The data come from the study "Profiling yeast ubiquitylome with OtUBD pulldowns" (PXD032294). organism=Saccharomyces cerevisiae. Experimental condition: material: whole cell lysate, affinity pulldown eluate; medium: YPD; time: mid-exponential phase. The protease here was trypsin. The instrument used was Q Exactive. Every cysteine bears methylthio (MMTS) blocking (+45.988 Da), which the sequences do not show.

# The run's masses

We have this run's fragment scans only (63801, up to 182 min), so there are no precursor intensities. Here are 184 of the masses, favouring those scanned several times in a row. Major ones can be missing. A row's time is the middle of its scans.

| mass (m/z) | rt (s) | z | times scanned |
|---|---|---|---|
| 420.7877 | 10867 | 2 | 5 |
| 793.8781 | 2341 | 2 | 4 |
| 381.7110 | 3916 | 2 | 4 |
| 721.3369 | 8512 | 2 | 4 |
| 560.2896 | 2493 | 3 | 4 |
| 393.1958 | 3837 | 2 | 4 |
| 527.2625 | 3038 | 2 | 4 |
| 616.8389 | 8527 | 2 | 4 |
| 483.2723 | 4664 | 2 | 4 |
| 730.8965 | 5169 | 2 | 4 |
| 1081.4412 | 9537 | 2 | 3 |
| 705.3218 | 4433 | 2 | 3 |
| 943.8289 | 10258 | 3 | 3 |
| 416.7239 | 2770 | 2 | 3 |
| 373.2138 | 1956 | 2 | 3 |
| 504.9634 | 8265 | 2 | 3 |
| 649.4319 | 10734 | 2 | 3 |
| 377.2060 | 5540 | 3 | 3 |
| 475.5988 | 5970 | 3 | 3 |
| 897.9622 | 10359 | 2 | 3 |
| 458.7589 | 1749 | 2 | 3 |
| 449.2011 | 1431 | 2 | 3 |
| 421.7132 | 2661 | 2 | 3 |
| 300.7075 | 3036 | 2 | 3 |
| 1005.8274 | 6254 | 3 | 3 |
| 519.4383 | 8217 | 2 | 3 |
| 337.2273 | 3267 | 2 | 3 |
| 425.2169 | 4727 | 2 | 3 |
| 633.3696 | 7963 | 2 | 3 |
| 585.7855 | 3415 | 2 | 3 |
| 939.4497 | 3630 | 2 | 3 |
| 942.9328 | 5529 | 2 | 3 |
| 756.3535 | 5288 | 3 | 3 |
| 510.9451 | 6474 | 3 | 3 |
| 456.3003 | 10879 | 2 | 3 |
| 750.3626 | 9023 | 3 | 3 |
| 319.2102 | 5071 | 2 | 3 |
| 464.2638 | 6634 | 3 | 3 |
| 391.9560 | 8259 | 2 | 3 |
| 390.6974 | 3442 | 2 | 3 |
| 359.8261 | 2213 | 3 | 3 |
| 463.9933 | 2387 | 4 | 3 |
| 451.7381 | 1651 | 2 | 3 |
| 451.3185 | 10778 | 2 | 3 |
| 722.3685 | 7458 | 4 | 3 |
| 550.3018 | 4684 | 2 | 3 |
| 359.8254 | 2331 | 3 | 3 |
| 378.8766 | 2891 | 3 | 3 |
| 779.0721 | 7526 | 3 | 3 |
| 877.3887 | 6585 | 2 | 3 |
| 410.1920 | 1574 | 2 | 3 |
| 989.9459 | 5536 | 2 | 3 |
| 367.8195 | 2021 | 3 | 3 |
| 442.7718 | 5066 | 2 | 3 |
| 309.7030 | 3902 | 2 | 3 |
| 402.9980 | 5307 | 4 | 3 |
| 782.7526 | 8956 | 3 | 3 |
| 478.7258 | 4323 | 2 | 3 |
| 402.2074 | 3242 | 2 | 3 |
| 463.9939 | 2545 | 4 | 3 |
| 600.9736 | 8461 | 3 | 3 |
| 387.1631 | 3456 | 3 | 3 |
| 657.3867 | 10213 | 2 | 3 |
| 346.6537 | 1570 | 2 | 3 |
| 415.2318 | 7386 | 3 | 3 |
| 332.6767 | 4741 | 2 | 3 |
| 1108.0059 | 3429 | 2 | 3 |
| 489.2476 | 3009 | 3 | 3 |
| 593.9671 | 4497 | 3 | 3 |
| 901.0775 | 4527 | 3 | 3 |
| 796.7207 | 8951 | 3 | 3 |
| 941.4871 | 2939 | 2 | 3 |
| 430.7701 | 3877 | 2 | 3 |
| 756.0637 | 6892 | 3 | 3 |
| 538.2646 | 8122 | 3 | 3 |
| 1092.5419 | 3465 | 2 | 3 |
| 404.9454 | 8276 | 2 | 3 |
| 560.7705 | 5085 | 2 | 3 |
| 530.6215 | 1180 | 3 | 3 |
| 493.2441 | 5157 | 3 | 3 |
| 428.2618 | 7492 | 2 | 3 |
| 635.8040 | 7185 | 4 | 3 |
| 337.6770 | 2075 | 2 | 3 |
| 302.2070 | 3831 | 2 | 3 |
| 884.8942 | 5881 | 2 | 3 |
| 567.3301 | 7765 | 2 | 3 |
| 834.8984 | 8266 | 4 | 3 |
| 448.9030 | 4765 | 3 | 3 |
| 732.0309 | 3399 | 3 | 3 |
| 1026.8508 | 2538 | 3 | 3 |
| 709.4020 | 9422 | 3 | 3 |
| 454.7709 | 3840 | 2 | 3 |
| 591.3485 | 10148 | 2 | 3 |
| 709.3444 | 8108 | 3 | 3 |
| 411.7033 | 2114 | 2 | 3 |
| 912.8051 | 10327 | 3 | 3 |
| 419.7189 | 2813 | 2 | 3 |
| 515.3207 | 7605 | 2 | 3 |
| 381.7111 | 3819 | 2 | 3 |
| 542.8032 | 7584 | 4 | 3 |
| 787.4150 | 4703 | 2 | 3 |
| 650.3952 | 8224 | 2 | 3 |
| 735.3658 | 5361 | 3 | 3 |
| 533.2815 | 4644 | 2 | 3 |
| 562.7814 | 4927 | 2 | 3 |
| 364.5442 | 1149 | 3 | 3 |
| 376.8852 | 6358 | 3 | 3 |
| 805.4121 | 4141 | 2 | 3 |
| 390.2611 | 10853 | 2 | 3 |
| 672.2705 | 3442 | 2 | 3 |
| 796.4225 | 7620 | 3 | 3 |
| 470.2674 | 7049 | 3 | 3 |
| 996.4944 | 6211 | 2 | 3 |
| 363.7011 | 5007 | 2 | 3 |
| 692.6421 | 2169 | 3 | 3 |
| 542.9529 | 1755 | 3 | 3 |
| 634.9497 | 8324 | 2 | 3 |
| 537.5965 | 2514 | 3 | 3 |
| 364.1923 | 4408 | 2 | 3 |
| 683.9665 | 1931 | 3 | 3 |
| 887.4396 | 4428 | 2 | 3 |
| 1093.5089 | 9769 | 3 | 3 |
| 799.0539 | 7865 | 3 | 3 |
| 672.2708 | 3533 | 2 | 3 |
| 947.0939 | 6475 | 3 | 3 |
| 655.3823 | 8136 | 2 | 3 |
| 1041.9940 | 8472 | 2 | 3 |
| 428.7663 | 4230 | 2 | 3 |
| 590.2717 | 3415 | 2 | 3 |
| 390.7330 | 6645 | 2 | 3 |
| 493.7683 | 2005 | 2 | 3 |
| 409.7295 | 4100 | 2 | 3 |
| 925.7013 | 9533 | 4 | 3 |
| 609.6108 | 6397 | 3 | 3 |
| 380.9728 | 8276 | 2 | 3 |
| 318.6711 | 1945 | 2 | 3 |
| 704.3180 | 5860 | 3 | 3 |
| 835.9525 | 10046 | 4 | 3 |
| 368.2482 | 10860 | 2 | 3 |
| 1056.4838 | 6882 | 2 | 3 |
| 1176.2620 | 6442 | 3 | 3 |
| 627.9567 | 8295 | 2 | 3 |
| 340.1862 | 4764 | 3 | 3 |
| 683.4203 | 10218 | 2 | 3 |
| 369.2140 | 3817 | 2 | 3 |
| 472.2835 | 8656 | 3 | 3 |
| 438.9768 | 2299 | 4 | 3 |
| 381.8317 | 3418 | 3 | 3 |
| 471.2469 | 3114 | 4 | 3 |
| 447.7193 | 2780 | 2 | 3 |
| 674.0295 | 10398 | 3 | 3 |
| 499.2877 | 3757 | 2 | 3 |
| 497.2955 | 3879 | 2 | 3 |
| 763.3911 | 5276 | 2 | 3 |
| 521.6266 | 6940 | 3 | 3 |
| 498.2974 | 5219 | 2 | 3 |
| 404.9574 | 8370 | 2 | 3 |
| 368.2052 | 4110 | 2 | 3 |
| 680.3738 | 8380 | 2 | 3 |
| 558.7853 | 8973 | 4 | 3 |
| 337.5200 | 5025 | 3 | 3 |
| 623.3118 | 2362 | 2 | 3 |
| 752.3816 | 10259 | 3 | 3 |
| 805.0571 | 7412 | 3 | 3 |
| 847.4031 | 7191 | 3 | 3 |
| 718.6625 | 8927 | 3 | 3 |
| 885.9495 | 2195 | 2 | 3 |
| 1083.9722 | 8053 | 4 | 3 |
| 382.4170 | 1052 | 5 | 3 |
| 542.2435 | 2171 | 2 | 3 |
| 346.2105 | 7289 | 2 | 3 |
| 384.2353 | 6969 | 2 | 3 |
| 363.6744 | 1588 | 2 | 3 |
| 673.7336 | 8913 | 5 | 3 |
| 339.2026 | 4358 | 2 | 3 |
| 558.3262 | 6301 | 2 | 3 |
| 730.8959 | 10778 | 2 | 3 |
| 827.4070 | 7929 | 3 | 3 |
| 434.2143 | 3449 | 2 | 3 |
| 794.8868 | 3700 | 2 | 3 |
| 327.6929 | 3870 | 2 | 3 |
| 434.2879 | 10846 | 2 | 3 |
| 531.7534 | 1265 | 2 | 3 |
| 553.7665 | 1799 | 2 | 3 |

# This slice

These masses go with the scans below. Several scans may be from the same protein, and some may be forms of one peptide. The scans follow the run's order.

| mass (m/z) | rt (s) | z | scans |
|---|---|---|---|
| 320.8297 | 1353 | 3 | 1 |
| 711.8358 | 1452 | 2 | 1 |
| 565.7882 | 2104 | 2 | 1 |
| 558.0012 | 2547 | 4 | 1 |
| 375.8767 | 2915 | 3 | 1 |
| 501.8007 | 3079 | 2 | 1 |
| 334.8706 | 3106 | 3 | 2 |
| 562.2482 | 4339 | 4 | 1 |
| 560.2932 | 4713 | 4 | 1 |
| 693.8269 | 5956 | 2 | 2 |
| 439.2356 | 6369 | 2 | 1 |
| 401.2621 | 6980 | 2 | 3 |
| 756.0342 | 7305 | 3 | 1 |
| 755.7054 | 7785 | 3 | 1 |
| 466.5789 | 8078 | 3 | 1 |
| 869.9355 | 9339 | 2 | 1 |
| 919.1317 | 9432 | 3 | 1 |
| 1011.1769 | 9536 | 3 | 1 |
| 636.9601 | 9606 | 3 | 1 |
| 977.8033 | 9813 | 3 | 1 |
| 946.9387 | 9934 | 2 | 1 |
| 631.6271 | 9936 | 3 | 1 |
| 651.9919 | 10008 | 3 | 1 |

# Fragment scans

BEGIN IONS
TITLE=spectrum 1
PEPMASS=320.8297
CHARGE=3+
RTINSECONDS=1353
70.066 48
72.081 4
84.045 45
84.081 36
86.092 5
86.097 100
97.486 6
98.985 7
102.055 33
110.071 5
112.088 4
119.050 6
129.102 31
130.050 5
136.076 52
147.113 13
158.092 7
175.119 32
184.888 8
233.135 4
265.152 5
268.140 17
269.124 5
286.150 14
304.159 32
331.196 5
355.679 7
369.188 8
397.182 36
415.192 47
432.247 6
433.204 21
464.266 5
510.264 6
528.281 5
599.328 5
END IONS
Identified fragments:
175.119	y1 +R
304.159	y2 +E
433.204	y3 +E
286.150	b2 +ER
415.192	b3 +E
528.281	b4 +L
158.092	y1-NH3
268.140	b2-H2O
269.124	b2-NH3
397.182	b3-H2O
510.264	b4-H2O
102.055	a1
84.045	Imm-E-H2O
86.097	Imm-L/I
112.088	Imm-R-NH3
ID: ERELEER (0.99)
From: DNA-directed RNA polymerase III subunit RPC8 (RPC25, P35718)

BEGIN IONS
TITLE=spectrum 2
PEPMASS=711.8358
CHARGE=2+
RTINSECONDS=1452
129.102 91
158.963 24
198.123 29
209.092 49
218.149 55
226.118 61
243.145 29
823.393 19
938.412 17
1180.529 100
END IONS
Identified fragments:
218.149	y2 +AK
823.393	y7
938.412	y8 +D
1180.529	y10 +NQ
243.145	b2 +NK
129.102	y1-H2O
226.118	b2-NH3
ID: NKNQDSNQEFAK (0.90)
From: Dolichyl-diphosphooligosaccharide--protein glycosyltransferase subunit WBP1 (WBP1, P33767)

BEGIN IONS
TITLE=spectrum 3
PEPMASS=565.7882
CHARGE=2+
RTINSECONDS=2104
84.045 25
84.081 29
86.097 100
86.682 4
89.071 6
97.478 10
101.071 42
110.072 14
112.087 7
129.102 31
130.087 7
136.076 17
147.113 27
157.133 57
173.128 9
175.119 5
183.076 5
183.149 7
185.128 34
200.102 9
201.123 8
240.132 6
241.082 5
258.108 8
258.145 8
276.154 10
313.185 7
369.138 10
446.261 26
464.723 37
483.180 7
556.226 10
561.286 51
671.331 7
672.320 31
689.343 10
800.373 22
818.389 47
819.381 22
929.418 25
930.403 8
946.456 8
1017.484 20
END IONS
Identified fragments:
147.113	y1 +K
446.261	y4 +IEG
689.343	y6 +NE
818.389	y7 +E
200.102	b2 +AQ
313.185	b3 +L
129.102	y1-H2O
130.087	y1-NH3
671.331	y6-H2O
672.320	y6-NH3
800.373	y7-H2O
183.076	b2-NH3
84.045	Imm-E-H2O
84.081	Imm-K-NH3
86.097	Imm-L/I
101.071	Imm-Q
ID: AQLENEIEGK (0.95); alternatively AQLENEIGEK (0.05)
The order of two neighbouring residues is in doubt.
From: DNA-directed RNA polymerase III subunit RPC8 (RPC25, P35718)

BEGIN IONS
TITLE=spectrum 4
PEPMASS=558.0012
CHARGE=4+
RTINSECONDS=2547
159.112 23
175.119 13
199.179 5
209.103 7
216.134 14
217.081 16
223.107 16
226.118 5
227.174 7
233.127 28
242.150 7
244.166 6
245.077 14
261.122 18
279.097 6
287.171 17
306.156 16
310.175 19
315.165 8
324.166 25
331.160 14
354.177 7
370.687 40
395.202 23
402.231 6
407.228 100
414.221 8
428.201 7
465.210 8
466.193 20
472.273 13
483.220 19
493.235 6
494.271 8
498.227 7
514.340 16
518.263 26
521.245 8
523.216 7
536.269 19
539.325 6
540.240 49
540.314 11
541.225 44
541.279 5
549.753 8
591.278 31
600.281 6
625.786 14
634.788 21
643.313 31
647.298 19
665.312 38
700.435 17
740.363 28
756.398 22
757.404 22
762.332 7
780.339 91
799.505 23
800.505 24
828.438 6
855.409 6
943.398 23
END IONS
Identified fragments:
310.175	y2 +YK
407.228	y3 +P
536.269	y4 +E
665.312	y5 +E
780.339	y6 +D
943.398	y7 +Y
324.166	b3 +SVH
395.202	b4 +A
494.271	b5 +V
521.245	b10^2
549.753	b11^2 +G
600.281	b12^2 +T
518.263	y4-H2O
647.298	y5-H2O
762.332	y6-H2O
306.156	b3-H2O
591.278	b12-H2O^2
634.788	b13-H2O^2
159.112	a2
209.103	HA internal
217.081	DE-CO internal
233.127	PY-CO internal
245.077	DE internal
261.122	PY internal
279.097	YD internal
ID: SVHAVHSHADGTSYDEEPYK (0.99)
From: Dolichyl-diphosphooligosaccharide--protein glycosyltransferase subunit WBP1 (WBP1, P33767)

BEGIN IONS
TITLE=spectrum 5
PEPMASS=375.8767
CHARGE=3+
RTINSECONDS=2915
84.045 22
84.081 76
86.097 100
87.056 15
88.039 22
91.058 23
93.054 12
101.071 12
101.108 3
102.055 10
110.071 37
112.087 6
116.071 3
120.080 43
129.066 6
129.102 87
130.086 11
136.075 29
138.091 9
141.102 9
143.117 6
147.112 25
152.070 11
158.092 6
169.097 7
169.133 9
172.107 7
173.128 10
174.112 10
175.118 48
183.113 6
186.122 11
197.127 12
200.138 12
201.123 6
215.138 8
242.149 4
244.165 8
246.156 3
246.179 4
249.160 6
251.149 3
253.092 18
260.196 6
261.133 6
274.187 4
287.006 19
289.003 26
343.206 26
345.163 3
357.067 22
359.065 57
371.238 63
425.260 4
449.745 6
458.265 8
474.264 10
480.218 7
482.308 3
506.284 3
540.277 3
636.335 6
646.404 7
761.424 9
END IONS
Identified fragments:
175.118	y1 +R
274.187	y2 +V
371.238	y3 +P
186.122	y3^2
646.404	y5 +FK
761.424	y6 +D
449.745	y7^2 +H
506.284	y8^2 +L
480.218	b4
158.092	y1-NH3
482.308	y4-NH3
87.056	a1
200.138	a2
84.081	Imm-K-NH3
86.097	Imm-L/I
88.039	Imm-D
101.108	Imm-K
110.071	Imm-H
112.087	Imm-R-NH3
120.080	Imm-F
ID: NLHDFKPVR (0.99)
From: Serine/threonine-protein kinase YPK3 (YPK3, P38070)

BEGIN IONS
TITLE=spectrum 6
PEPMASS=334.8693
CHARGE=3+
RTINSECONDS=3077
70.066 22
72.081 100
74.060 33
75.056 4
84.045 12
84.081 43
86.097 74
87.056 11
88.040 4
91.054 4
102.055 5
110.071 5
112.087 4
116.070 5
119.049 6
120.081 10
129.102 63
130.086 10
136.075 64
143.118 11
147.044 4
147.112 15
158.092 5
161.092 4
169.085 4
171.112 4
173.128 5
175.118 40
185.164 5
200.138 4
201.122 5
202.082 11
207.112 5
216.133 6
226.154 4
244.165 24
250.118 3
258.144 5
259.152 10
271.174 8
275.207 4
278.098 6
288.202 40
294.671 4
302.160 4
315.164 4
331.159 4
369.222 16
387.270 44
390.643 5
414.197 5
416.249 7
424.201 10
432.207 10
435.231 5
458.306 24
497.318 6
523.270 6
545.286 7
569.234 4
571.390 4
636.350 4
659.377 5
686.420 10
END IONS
Identified fragments:
175.118	y1 +R
288.202	y2 +L
387.270	y3 +V
458.306	y4 +A
571.390	y5 +I
686.420	y6 +D
432.207	b4
545.286	b5 +I
158.092	y1-NH3
271.174	y2-NH3
414.197	b4-H2O
74.060	a1
161.092	a2
143.118	AV-CO internal
171.112	AV internal
216.133	SK internal
331.159	SKD internal
72.081	Imm-V
84.081	Imm-K-NH3
86.097	Imm-L/I
88.040	Imm-D
112.087	Imm-R-NH3
ID: TSKDIAVLR (0.99)
From: Fatty acid synthase subunit beta (FAS1, P07149)

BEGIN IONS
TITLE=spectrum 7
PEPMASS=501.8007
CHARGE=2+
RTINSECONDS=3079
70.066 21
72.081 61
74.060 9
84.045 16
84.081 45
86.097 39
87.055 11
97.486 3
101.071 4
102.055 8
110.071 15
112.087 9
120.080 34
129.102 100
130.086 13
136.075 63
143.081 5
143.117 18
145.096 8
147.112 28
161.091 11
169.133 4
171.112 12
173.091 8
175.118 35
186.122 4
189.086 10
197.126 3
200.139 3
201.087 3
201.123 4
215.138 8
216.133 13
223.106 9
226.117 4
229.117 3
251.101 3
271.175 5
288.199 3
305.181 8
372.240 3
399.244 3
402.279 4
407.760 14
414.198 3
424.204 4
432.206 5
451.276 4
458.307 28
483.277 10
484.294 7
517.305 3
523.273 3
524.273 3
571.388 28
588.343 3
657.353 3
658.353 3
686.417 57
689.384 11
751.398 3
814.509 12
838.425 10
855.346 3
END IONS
The same neutral mass as scan 6, at another charge and at about the same time. Recurring here: scan 6's b4, y1, y2, y4, y5 and y6.
Identified fragments:
175.118	y1 +R
288.199	y2 +L
458.307	y4 +AV
571.388	y5 +I
686.417	y6 +D
814.509	y7 +K
407.760	y7^2
451.276	y8^2 +S
189.086	b2 +TS
432.206	b4 +KD
271.175	y2-NH3
399.244	y7-NH3^2
414.198	b4-H2O
74.060	a1
161.091	a2
72.081	Imm-V
84.081	Imm-K-NH3
86.097	Imm-L/I
112.087	Imm-R-NH3
ID: TSKDIAVLR (0.99)
From: Fatty acid synthase subunit beta (FAS1, P07149)

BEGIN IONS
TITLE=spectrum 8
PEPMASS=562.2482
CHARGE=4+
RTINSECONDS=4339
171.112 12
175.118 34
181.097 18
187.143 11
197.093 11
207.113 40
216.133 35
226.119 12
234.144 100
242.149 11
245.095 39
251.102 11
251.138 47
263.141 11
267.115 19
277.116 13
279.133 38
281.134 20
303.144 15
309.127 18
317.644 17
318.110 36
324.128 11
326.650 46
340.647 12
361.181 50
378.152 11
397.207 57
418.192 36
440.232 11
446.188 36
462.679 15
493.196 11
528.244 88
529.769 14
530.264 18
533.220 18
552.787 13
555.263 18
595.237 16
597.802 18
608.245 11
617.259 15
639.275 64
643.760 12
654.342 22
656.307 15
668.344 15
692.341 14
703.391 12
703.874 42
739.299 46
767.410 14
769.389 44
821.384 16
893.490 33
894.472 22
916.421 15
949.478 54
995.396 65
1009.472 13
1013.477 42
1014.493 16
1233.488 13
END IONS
Identified fragments:
234.144	y2 +SK
397.207	y3 +Y
528.244	y4 +M
656.307	y5 +Q
769.389	y6 +L
916.421	y7 +M[Oxidation]
1013.477	y8 +P
309.127	b4
446.188	b5 +H
533.220	b6 +S
267.115	b6^2
340.647	b7^2 +F
462.679	b9^2 +ED
995.396	b10 +A
378.152	b11^3 +H
1233.488	b12 +T
617.259	b12^2
739.299	b14^2 +PM[Oxidation]
493.196	b14^3
216.133	y2-H2O
639.275	y5-NH3
949.478	y8-CH4SO
608.245	b12-H2O^2
281.134	a4
418.192	a5
242.149	LQ internal
245.095	PM[Oxidation] internal
251.102	YS internal
277.116	FE internal
324.128	DAH internal
ID: GGGHHSFEDAHTPM[Oxidation]LQMYSK (0.99)
From: Fatty acid synthase subunit beta (FAS1, P07149)

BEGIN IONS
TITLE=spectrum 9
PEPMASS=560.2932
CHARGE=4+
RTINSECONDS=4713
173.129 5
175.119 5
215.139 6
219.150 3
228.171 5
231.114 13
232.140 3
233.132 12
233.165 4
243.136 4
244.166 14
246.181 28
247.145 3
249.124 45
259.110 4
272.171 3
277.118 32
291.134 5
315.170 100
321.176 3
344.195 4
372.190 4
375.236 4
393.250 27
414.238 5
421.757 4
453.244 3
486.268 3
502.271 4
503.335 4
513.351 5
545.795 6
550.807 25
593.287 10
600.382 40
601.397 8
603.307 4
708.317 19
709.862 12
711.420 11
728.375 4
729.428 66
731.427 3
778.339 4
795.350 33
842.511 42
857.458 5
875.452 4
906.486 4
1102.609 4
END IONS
Identified fragments:
321.176	y3 +SSK
593.287	y6 +GNT
708.317	y7 +N[Deamidated]
795.350	y8 +S
228.171	b2 +KV
375.236	b3 +F
503.335	b4 +K
600.382	b5 +P
502.271	b9^2
1102.609	b10 +V
ID: KVFKPSQGMVVEISN[Deamidated]GNTSSK (0.70)
From: Fatty acid synthase subunit beta (FAS1, P07149), if the peptide is right

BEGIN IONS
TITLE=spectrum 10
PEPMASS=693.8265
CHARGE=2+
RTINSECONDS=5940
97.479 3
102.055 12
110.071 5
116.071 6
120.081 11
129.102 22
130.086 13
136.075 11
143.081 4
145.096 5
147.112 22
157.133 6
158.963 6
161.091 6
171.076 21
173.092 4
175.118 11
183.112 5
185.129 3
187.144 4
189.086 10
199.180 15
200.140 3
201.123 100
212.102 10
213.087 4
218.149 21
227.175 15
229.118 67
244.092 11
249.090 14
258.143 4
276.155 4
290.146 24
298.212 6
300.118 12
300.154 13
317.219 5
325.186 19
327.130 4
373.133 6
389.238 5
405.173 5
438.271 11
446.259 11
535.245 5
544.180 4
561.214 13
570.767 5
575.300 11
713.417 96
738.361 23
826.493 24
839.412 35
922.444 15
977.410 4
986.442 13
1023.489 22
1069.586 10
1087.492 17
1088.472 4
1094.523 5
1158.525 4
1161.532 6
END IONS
Identified fragments:
147.112	y1 +K
218.149	y2 +A
317.219	y3 +V
446.259	y4 +E
575.300	y5 +E
738.361	y6 +Y
839.412	y7 +T
986.442	y8 +M[Oxidation]
1087.492	y9 +T
1158.525	y10 +A
229.118	b2 +DL
300.154	b3 +A
129.102	y1-H2O
130.086	y1-NH3
200.140	y2-H2O
922.444	y8-CH4SO
1023.489	y9-CH4SO
535.245	y9-H2O^2
1094.523	y10-CH4SO
570.767	y10-H2O^2
201.123	a2
145.096	AT-CO internal
157.133	LA-CO internal
173.092	AT internal
185.129	LA internal
249.090	TM[Oxidation] internal
102.055	Imm-E
136.075	Imm-Y
ID: DLATM[Oxidation]TYEEVAK (0.99)
From: Fatty acid synthase subunit beta (FAS1, P07149)
Likely interfering peptide: STENEIPNLIEK, 2+, precursor 693.86. Ions: b2 189.086, y2 276.155, y3 389.238, b5 561.214, y6 713.417, y7 826.493, y9 1069.586

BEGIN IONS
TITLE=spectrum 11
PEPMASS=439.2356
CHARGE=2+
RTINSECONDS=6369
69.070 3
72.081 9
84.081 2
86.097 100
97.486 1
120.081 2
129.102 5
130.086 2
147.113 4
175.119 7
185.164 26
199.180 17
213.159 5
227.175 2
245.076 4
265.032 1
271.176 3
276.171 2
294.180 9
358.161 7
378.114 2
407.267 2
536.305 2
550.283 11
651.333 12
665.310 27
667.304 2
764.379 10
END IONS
Identified fragments:
175.119	y1 +R
550.283	y4 +CII
665.310	y5 +D
764.379	y6 +V
213.159	b2 +IV
271.176	y2-NH3
185.164	a2
199.180	II-CO internal
227.175	II internal
265.032	DC internal
378.114	DCI internal
72.081	Imm-V
86.097	Imm-L/I
ID: IVDCIIR (0.99)
From: Fatty acid synthase subunit beta (FAS1, P07149)

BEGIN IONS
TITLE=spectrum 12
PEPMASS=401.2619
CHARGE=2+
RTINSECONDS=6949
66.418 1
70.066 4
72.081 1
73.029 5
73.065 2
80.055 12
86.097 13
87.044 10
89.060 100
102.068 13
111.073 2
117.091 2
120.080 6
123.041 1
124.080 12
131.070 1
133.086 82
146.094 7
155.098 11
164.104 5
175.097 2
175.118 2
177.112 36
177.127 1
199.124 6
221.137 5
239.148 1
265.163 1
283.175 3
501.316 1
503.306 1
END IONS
Identified fragments: no ion series assigned
ID: unidentified

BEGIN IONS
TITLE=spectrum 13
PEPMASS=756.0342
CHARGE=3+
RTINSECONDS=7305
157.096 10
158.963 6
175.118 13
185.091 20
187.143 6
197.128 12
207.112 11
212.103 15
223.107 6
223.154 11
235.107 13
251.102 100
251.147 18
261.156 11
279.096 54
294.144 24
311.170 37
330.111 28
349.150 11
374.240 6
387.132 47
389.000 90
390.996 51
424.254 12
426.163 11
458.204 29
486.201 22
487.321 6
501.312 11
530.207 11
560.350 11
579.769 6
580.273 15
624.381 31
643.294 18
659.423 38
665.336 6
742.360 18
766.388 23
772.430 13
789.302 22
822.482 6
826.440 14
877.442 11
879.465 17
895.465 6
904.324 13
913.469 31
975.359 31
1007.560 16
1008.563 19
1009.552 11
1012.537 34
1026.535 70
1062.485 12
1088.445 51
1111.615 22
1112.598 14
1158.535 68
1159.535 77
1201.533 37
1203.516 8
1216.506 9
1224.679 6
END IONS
Identified fragments:
261.156	y2 +NK
374.240	y3 +L
487.321	y4 +L
624.381	y5 +H
826.440	y7 +SN[Deamidated]
913.469	y8 +S
1012.537	y9 +V
1111.615	y10 +V
1224.679	y11 +L
877.442	y16^2
279.096	b2 +DY
426.163	b3 +F
895.465	y8-H2O
251.102	a2
530.207	PSSEE internal
643.294	PSSEEL internal
ID: DYFSPSSEELVVSSN[Deamidated]HLLNK (0.95)
From: Dolichyl-diphosphooligosaccharide--protein glycosyltransferase subunit WBP1 (WBP1, P33767)

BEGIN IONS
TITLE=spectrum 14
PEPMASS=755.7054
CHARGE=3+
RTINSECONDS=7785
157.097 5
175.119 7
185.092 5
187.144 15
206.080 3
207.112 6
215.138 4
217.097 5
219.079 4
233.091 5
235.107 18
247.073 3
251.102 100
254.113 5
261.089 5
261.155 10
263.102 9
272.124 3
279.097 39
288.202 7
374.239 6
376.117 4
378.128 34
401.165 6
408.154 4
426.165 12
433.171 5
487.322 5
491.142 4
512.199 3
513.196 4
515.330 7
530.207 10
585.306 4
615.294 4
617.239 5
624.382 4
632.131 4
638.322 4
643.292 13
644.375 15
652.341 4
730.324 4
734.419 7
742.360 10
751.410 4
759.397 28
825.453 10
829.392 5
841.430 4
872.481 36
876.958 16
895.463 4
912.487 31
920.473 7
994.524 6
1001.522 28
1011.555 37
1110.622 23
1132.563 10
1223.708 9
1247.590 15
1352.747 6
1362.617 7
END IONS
Relative to scan 13, this peptide measures about 0.99 Da lighter. Recurring here: that scan's b2, b3, y2, y3, y4 and y5. Shifted by that mass: scan 13's y7 to 825.453, y8 to 912.487, y9 to 1011.555, y10 to 1110.622, y11 to 1223.708.
Identified fragments:
261.155	y2 +NK
374.239	y3 +L
487.322	y4 +L
624.382	y5 +H
825.453	y7 +SN
912.487	y8 +S
1011.555	y9 +V
1110.622	y10 +V
1223.708	y11 +L
1352.747	y12 +E
876.958	y16^2
920.473	y17^2 +S
279.097	b2 +DY
426.165	b3 +F
513.196	b4 +S
895.463	y8-NH3
994.524	y9-NH3
261.089	b2-H2O
408.154	b3-H2O
251.102	a2
157.097	SP-CO internal
185.092	SP internal
207.112	FS-CO internal
217.097	FS-H2O internal
235.107	FS internal
254.113	SPS-H2O internal
272.124	SPS internal
401.165	PSSE internal
530.207	PSSEE internal
643.292	PSSEEL internal
ID: DYFSPSSEELVVSSNHLLNK (0.99)
From: Dolichyl-diphosphooligosaccharide--protein glycosyltransferase subunit WBP1 (WBP1, P33767)

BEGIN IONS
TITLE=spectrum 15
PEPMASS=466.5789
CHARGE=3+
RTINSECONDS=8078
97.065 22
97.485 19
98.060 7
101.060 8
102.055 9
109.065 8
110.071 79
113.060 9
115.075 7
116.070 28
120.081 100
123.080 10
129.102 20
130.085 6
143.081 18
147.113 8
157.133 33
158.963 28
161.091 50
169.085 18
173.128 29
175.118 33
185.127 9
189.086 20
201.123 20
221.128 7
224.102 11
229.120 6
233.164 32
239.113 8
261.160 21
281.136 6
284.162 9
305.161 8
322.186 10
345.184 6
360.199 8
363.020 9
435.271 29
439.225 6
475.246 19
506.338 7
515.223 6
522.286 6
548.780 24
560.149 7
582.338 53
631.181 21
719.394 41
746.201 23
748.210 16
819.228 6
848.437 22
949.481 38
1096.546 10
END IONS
Identified fragments:
175.118	y1 +R
322.186	y2 +F
435.271	y3 +I
582.338	y4 +F
719.394	y5 +H
360.199	y5^2
848.437	y6 +E
949.481	y7 +T
475.246	y7^2
1096.546	y8 +F
548.780	y8^2
189.086	b2 +TS
305.161	y2-NH3
284.162	b3-H2O
161.091	a2
173.128	SL-CO internal
201.123	SL internal
233.164	LF-CO internal
261.160	LF internal
515.223	FTEH internal
102.055	Imm-E
110.071	Imm-H
120.081	Imm-F
ID: TSLFTEHFIFR (0.99)
From: Serine/threonine-protein kinase YPK3 (YPK3, P38070)

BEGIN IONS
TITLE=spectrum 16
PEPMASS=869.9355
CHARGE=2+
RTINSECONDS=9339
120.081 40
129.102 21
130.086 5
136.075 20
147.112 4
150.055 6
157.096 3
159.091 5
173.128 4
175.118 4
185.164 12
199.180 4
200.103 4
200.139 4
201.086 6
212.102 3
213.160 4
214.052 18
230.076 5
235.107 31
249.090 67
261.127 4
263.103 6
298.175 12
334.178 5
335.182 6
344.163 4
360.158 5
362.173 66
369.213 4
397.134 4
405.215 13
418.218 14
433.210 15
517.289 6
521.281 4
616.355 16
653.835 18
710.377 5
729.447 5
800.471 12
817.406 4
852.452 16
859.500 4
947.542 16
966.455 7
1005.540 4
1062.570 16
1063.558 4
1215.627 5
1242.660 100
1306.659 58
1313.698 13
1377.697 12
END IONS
Identified fragments:
175.118	y1 +R
418.218	y3 +GW
517.289	y4 +V
616.355	y5 +V
729.447	y6 +I
800.471	y7 +A
947.542	y8 +F
1062.570	y9 +D
1306.659	y11 +PM[Oxidation]
653.835	y11^2
1377.697	y12 +A
249.090	b2 +TM[Oxidation]
362.173	b3 +L
433.210	b4 +A
1242.660	y11-CH4SO
1313.698	y12-CH4SO
298.175	b3-CH4SO
344.163	b3-H2O
369.213	b4-CH4SO
334.178	a3
405.215	a4
129.102	VG-CO internal
157.096	VG internal
185.164	IV-CO internal
213.160	IV internal
235.107	DF-CO internal
261.127	M[Oxidation]L internal
263.103	DF internal
120.081	Imm-F
159.091	Imm-W
ID: TM[Oxidation]LAPM[Oxidation]DFAIVVGWR (0.99)
From: Fatty acid synthase subunit beta (FAS1, P07149)

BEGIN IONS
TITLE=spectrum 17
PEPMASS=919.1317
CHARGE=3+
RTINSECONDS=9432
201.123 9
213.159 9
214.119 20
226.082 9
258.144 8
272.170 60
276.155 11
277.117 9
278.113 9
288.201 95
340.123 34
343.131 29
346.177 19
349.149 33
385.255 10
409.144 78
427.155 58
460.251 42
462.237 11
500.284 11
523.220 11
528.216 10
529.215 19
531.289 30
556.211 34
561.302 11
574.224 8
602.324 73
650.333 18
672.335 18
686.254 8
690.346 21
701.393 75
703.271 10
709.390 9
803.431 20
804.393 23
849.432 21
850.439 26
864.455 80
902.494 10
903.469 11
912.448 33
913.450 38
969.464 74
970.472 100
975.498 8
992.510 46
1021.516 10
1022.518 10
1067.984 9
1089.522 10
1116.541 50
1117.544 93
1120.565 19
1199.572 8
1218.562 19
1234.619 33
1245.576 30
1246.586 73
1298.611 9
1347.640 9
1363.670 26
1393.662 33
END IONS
Identified fragments:
288.201	y2 +LR
460.251	y4 +GD
531.289	y5 +A
602.324	y6 +A
701.393	y7 +V
864.455	y8 +Y
992.510	y9 +Q
1120.565	y10 +Q
1234.619	y11 +N
1363.670	y12 +E
349.149	b3 +TGW[Trp->Kynurenin]
462.237	b4 +L
561.302	b5 +V
690.346	b6 +E
803.431	b7 +I
902.494	b8 +V
975.498	y9-NH3
1089.522	y19-NH3^2
672.335	b6-H2O
913.450	p-NH3^3
ID: TGW[Trp->Kynurenin]LVEIVNYNVENQQYVAAGDLR (0.85)
From: Fatty acid synthase subunit beta (FAS1, P07149)

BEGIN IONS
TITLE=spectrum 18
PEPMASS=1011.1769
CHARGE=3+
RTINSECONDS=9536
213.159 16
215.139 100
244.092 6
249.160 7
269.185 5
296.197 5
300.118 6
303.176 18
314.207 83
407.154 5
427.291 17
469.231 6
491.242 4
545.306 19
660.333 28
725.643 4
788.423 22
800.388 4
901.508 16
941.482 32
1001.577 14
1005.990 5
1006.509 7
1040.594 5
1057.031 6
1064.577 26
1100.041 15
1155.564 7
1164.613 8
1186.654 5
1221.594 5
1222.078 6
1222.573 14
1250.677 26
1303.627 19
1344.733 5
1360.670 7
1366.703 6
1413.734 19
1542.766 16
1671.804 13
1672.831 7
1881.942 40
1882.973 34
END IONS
Identified fragments:
303.176	y2 +QR
545.306	y4 +LE
660.333	y5 +D
788.423	y6 +K
901.508	y7 +L
1064.577	y8 +Y
1250.677	y10 +SV
1413.734	y11 +Y
1542.766	y12 +E
1671.804	y13 +E
1881.942	y15 +PL
941.482	y15^2
1005.990	y16^2 +E
1100.041	y18^2 +ST
1221.594	y20^2 +DQ
215.139	b2 +TL
314.207	b3 +V
427.291	b4 +L
1155.564	y19-NH3^2
296.197	b3-H2O
213.159	LV internal
244.092	DQ internal
407.154	YDQ internal
469.231	EPLE internal
ID: TLVLYDQSTEPLEEYSVYLKDLEQR (0.99)
From: Dolichyl-diphosphooligosaccharide--protein glycosyltransferase subunit WBP1 (WBP1, P33767)

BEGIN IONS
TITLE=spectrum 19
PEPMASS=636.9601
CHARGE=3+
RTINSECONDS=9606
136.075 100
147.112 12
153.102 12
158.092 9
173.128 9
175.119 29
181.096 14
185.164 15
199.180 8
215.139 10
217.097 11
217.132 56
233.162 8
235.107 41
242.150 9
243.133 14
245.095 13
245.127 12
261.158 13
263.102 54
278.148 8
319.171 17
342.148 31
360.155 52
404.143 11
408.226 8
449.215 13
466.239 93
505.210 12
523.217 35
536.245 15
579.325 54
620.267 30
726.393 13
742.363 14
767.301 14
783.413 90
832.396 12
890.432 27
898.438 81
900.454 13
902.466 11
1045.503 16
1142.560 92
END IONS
Identified fragments:
175.119	y1 +R
319.171	y3 +GS
466.239	y4 +F
579.325	y5 +L
726.393	y6 +F
783.413	y7 +G
898.438	y8 +D
1045.503	y9 +F
1142.560	y10 +P
742.363	y13^2 +PPM[Oxidation]
263.102	b2 +FD
523.217	b4 +YP
620.267	b5 +P
767.301	b6 +M[Oxidation]
158.092	y1-NH3
245.127	y2-NH3
449.215	y4-NH3
245.095	b2-H2O
505.210	b4-H2O
235.107	a2
233.162	FL-CO internal
261.158	FL internal
342.148	PPM[Oxidation] internal
360.155	PFD internal
408.226	FLF internal
136.075	Imm-Y
ID: FDYPPM[Oxidation]PFDGFLFGSR (0.99)
From: Fatty acid synthase subunit beta (FAS1, P07149)

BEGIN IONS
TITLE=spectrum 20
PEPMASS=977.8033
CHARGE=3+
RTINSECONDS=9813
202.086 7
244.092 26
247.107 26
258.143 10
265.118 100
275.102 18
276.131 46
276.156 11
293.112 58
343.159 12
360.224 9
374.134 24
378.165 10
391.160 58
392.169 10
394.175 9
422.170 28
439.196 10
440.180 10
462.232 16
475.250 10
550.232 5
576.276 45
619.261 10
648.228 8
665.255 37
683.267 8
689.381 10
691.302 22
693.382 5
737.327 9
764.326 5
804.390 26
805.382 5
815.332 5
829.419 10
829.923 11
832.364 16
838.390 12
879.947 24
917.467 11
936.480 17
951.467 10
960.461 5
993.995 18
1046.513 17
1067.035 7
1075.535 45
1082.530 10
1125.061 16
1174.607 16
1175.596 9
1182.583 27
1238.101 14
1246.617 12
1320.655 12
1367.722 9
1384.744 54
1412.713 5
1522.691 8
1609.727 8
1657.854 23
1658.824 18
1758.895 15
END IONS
Identified fragments:
276.156	y2 +EK
462.232	y3 +W
576.276	y4 +N
691.302	y5 +D
804.390	y6 +I
917.467	y7 +I
1046.513	y8 +E
1174.607	y9 +K
1384.744	y11 +PI
1657.854	y14 +GSE
829.419	y14^2
1758.895	y15 +T
879.947	y15^2
936.480	y16^2 +L
993.995	y17^2 +D
1075.535	y18^2 +Y
1125.061	y19^2 +V
1182.583	y20^2 +D
1246.617	y21^2 +Q
293.112	b2 +EY
440.180	b3 +F
683.267	b5 +QD
258.143	y2-H2O
1367.722	y11-NH3
1067.035	y18-NH3^2
1238.101	y21-NH3^2
275.102	b2-H2O
422.170	b3-H2O
550.232	b4-H2O
665.255	b5-H2O
764.326	b6-H2O
265.118	a2
244.092	QD internal
276.131	FQ internal
343.159	QDV internal
378.165	DVY internal
391.160	FQD internal
439.196	YFQ internal
829.923	y14^2 13C
ID: EYFQDVYDLTGSEPIKEIIDNWEK (0.99)
From: Fatty acid synthase subunit beta (FAS1, P07149)

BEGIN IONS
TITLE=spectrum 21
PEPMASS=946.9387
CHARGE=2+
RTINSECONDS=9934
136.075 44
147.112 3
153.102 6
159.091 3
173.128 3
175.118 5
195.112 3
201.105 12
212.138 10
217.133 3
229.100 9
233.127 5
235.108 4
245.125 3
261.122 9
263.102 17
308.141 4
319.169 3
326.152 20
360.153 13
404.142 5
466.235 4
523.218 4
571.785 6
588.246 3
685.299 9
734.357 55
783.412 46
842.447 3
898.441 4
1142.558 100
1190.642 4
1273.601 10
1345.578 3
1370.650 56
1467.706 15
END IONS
Against scan 19, this peptide measures about 16.00 Da lighter. Recurring here: scan 19's b2, b4, y1, y3, y4, y7, y8 and y10. Shifted by that mass, divided by the ion's charge: scan 19's y13^2 to 734.357.
Identified fragments:
175.118	y1 +R
319.169	y3 +GS
466.235	y4 +F
783.412	y7 +GFL
898.441	y8 +D
1142.558	y10 +PF
571.785	y10^2
1273.601	y11 +M
1370.650	y12 +P
1467.706	y13 +P
734.357	y13^2
263.102	b2 +FD
523.218	b4 +YP
245.125	y2-NH3
235.108	a2
195.112	PP internal
201.105	PM-CO internal
229.100	PM internal
233.127	YP-CO internal
261.122	YP internal
326.152	PPM internal
360.153	PFD internal
588.246	PMPFD internal
685.299	PPMPFD internal
136.075	Imm-Y
ID: FDYPPMPFDGFLFGSR (0.99)
From: Fatty acid synthase subunit beta (FAS1, P07149)

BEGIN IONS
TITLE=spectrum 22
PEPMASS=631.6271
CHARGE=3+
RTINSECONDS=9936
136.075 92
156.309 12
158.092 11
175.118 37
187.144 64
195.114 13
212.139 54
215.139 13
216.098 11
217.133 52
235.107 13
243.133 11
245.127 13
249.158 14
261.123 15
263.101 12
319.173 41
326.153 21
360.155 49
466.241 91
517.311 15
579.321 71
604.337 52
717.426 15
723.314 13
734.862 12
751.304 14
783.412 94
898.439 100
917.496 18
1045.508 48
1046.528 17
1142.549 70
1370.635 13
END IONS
The same neutral mass as scan 21, at another charge and at about the same time. The peaks in common include that scan's b2, y1, y3, y4, y7, y8, y10 and y12.
Identified fragments:
175.118	y1 +R
319.173	y3 +GS
466.241	y4 +F
579.321	y5 +L
783.412	y7 +GF
898.439	y8 +D
1045.508	y9 +F
1142.549	y10 +P
1370.635	y12 +PM
263.101	b2 +FD
751.304	b6
158.092	y1-NH3
245.127	y2-NH3
235.107	a2
723.314	a6
195.114	PP internal
261.123	YP internal
326.153	PPM internal
360.155	PFD internal
136.075	Imm-Y
ID: FDYPPMPFDGFLFGSR (0.99)
From: Fatty acid synthase subunit beta (FAS1, P07149)

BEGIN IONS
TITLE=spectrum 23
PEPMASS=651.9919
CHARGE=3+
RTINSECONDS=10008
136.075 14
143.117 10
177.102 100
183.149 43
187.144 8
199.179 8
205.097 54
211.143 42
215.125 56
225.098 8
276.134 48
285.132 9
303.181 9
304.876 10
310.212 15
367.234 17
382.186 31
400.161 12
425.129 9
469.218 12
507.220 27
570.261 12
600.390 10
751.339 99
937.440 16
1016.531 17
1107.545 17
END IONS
Identified fragments:
507.220	y4
751.339	y6 +PF
937.440	y8 +SV
1107.545	y10 +GI
205.097	b2 +GF
276.134	b3 +A
425.129	b4 +C
177.102	a2
183.149	IP-CO internal
211.143	IP internal
225.098	HS internal
285.132	FH internal
310.212	PLV internal
367.234	PLVG internal
382.186	PFH internal
469.218	PFHS internal
136.075	Imm-Y
ID: GFACIPLVGISVPFHSTY (0.90)
From: Fatty acid synthase subunit beta (FAS1, P07149)

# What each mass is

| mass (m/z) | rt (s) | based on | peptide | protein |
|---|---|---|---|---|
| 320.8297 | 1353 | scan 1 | ERELEER | RPC25 |
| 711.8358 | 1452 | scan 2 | NKNQDSNQEFAK | WBP1 |
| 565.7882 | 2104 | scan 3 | AQLENEIEGK | RPC25 |
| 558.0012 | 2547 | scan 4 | SVHAVHSHADGTSYDEEPYK | WBP1 |
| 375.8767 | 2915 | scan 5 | NLHDFKPVR | YPK3 |
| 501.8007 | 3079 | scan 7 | TSKDIAVLR | FAS1 |
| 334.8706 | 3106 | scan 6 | TSKDIAVLR | FAS1 |
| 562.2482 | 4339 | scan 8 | GGGHHSFEDAHTPM[Oxidation]LQMYSK | FAS1 |
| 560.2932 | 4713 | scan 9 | KVFKPSQGMVVEISN[Deamidated]GNTSSK (uncertain) | FAS1, if the peptide is right |
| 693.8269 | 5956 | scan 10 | DLATM[Oxidation]TYEEVAK | FAS1 |
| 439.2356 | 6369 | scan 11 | IVDCIIR | FAS1 |
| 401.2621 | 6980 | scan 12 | no label | - |
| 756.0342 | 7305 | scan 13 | DYFSPSSEELVVSSN[Deamidated]HLLNK | WBP1 |
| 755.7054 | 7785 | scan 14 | DYFSPSSEELVVSSNHLLNK | WBP1 |
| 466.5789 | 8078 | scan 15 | TSLFTEHFIFR | YPK3 |
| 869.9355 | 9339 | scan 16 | TM[Oxidation]LAPM[Oxidation]DFAIVVGWR | FAS1 |
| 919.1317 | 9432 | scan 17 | TGW[Trp->Kynurenin]LVEIVNYNVENQQYVAAGDLR | FAS1 |
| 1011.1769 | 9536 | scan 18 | TLVLYDQSTEPLEEYSVYLKDLEQR | WBP1 |
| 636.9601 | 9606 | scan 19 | FDYPPM[Oxidation]PFDGFLFGSR | FAS1 |
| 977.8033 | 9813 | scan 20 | EYFQDVYDLTGSEPIKEIIDNWEK | FAS1 |
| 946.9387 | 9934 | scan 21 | FDYPPMPFDGFLFGSR | FAS1 |
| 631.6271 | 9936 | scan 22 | FDYPPMPFDGFLFGSR | FAS1 |
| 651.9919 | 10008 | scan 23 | GFACIPLVGISVPFHSTY | FAS1 |

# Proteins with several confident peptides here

- Scans 1 and 3: 2 peptides of DNA-directed RNA polymerase III subunit RPC8 (RPC25, P35718). These scans cover residues 165-181 of its 212 residues.
- Scans 2, 4, 13, 14 and 18: 4 peptides of Dolichyl-diphosphooligosaccharide--protein glycosyltransferase subunit WBP1 (WBP1, P33767). These scans cover residues 26-50, 142-161, 240-251 and 266-285 of its 430 residues.
- Scans 5 and 15: 2 peptides of Serine/threonine-protein kinase YPK3 (YPK3, P38070). These scans cover residues 124-132 and 435-445 of its 525 residues.
- Scans 6, 7, 8, 10, 11, 16, 17, 19, 20, 21, 22 and 23: 9 peptides of Fatty acid synthase subunit beta (FAS1, P07149). These scans cover residues 479-485, 737-756, 789-804, 913-924, 1318-1332, 1437-1445, 1882-1905, 1963-1980 and 2024-2047 of its 2051 residues. Scan 9 may belong here too.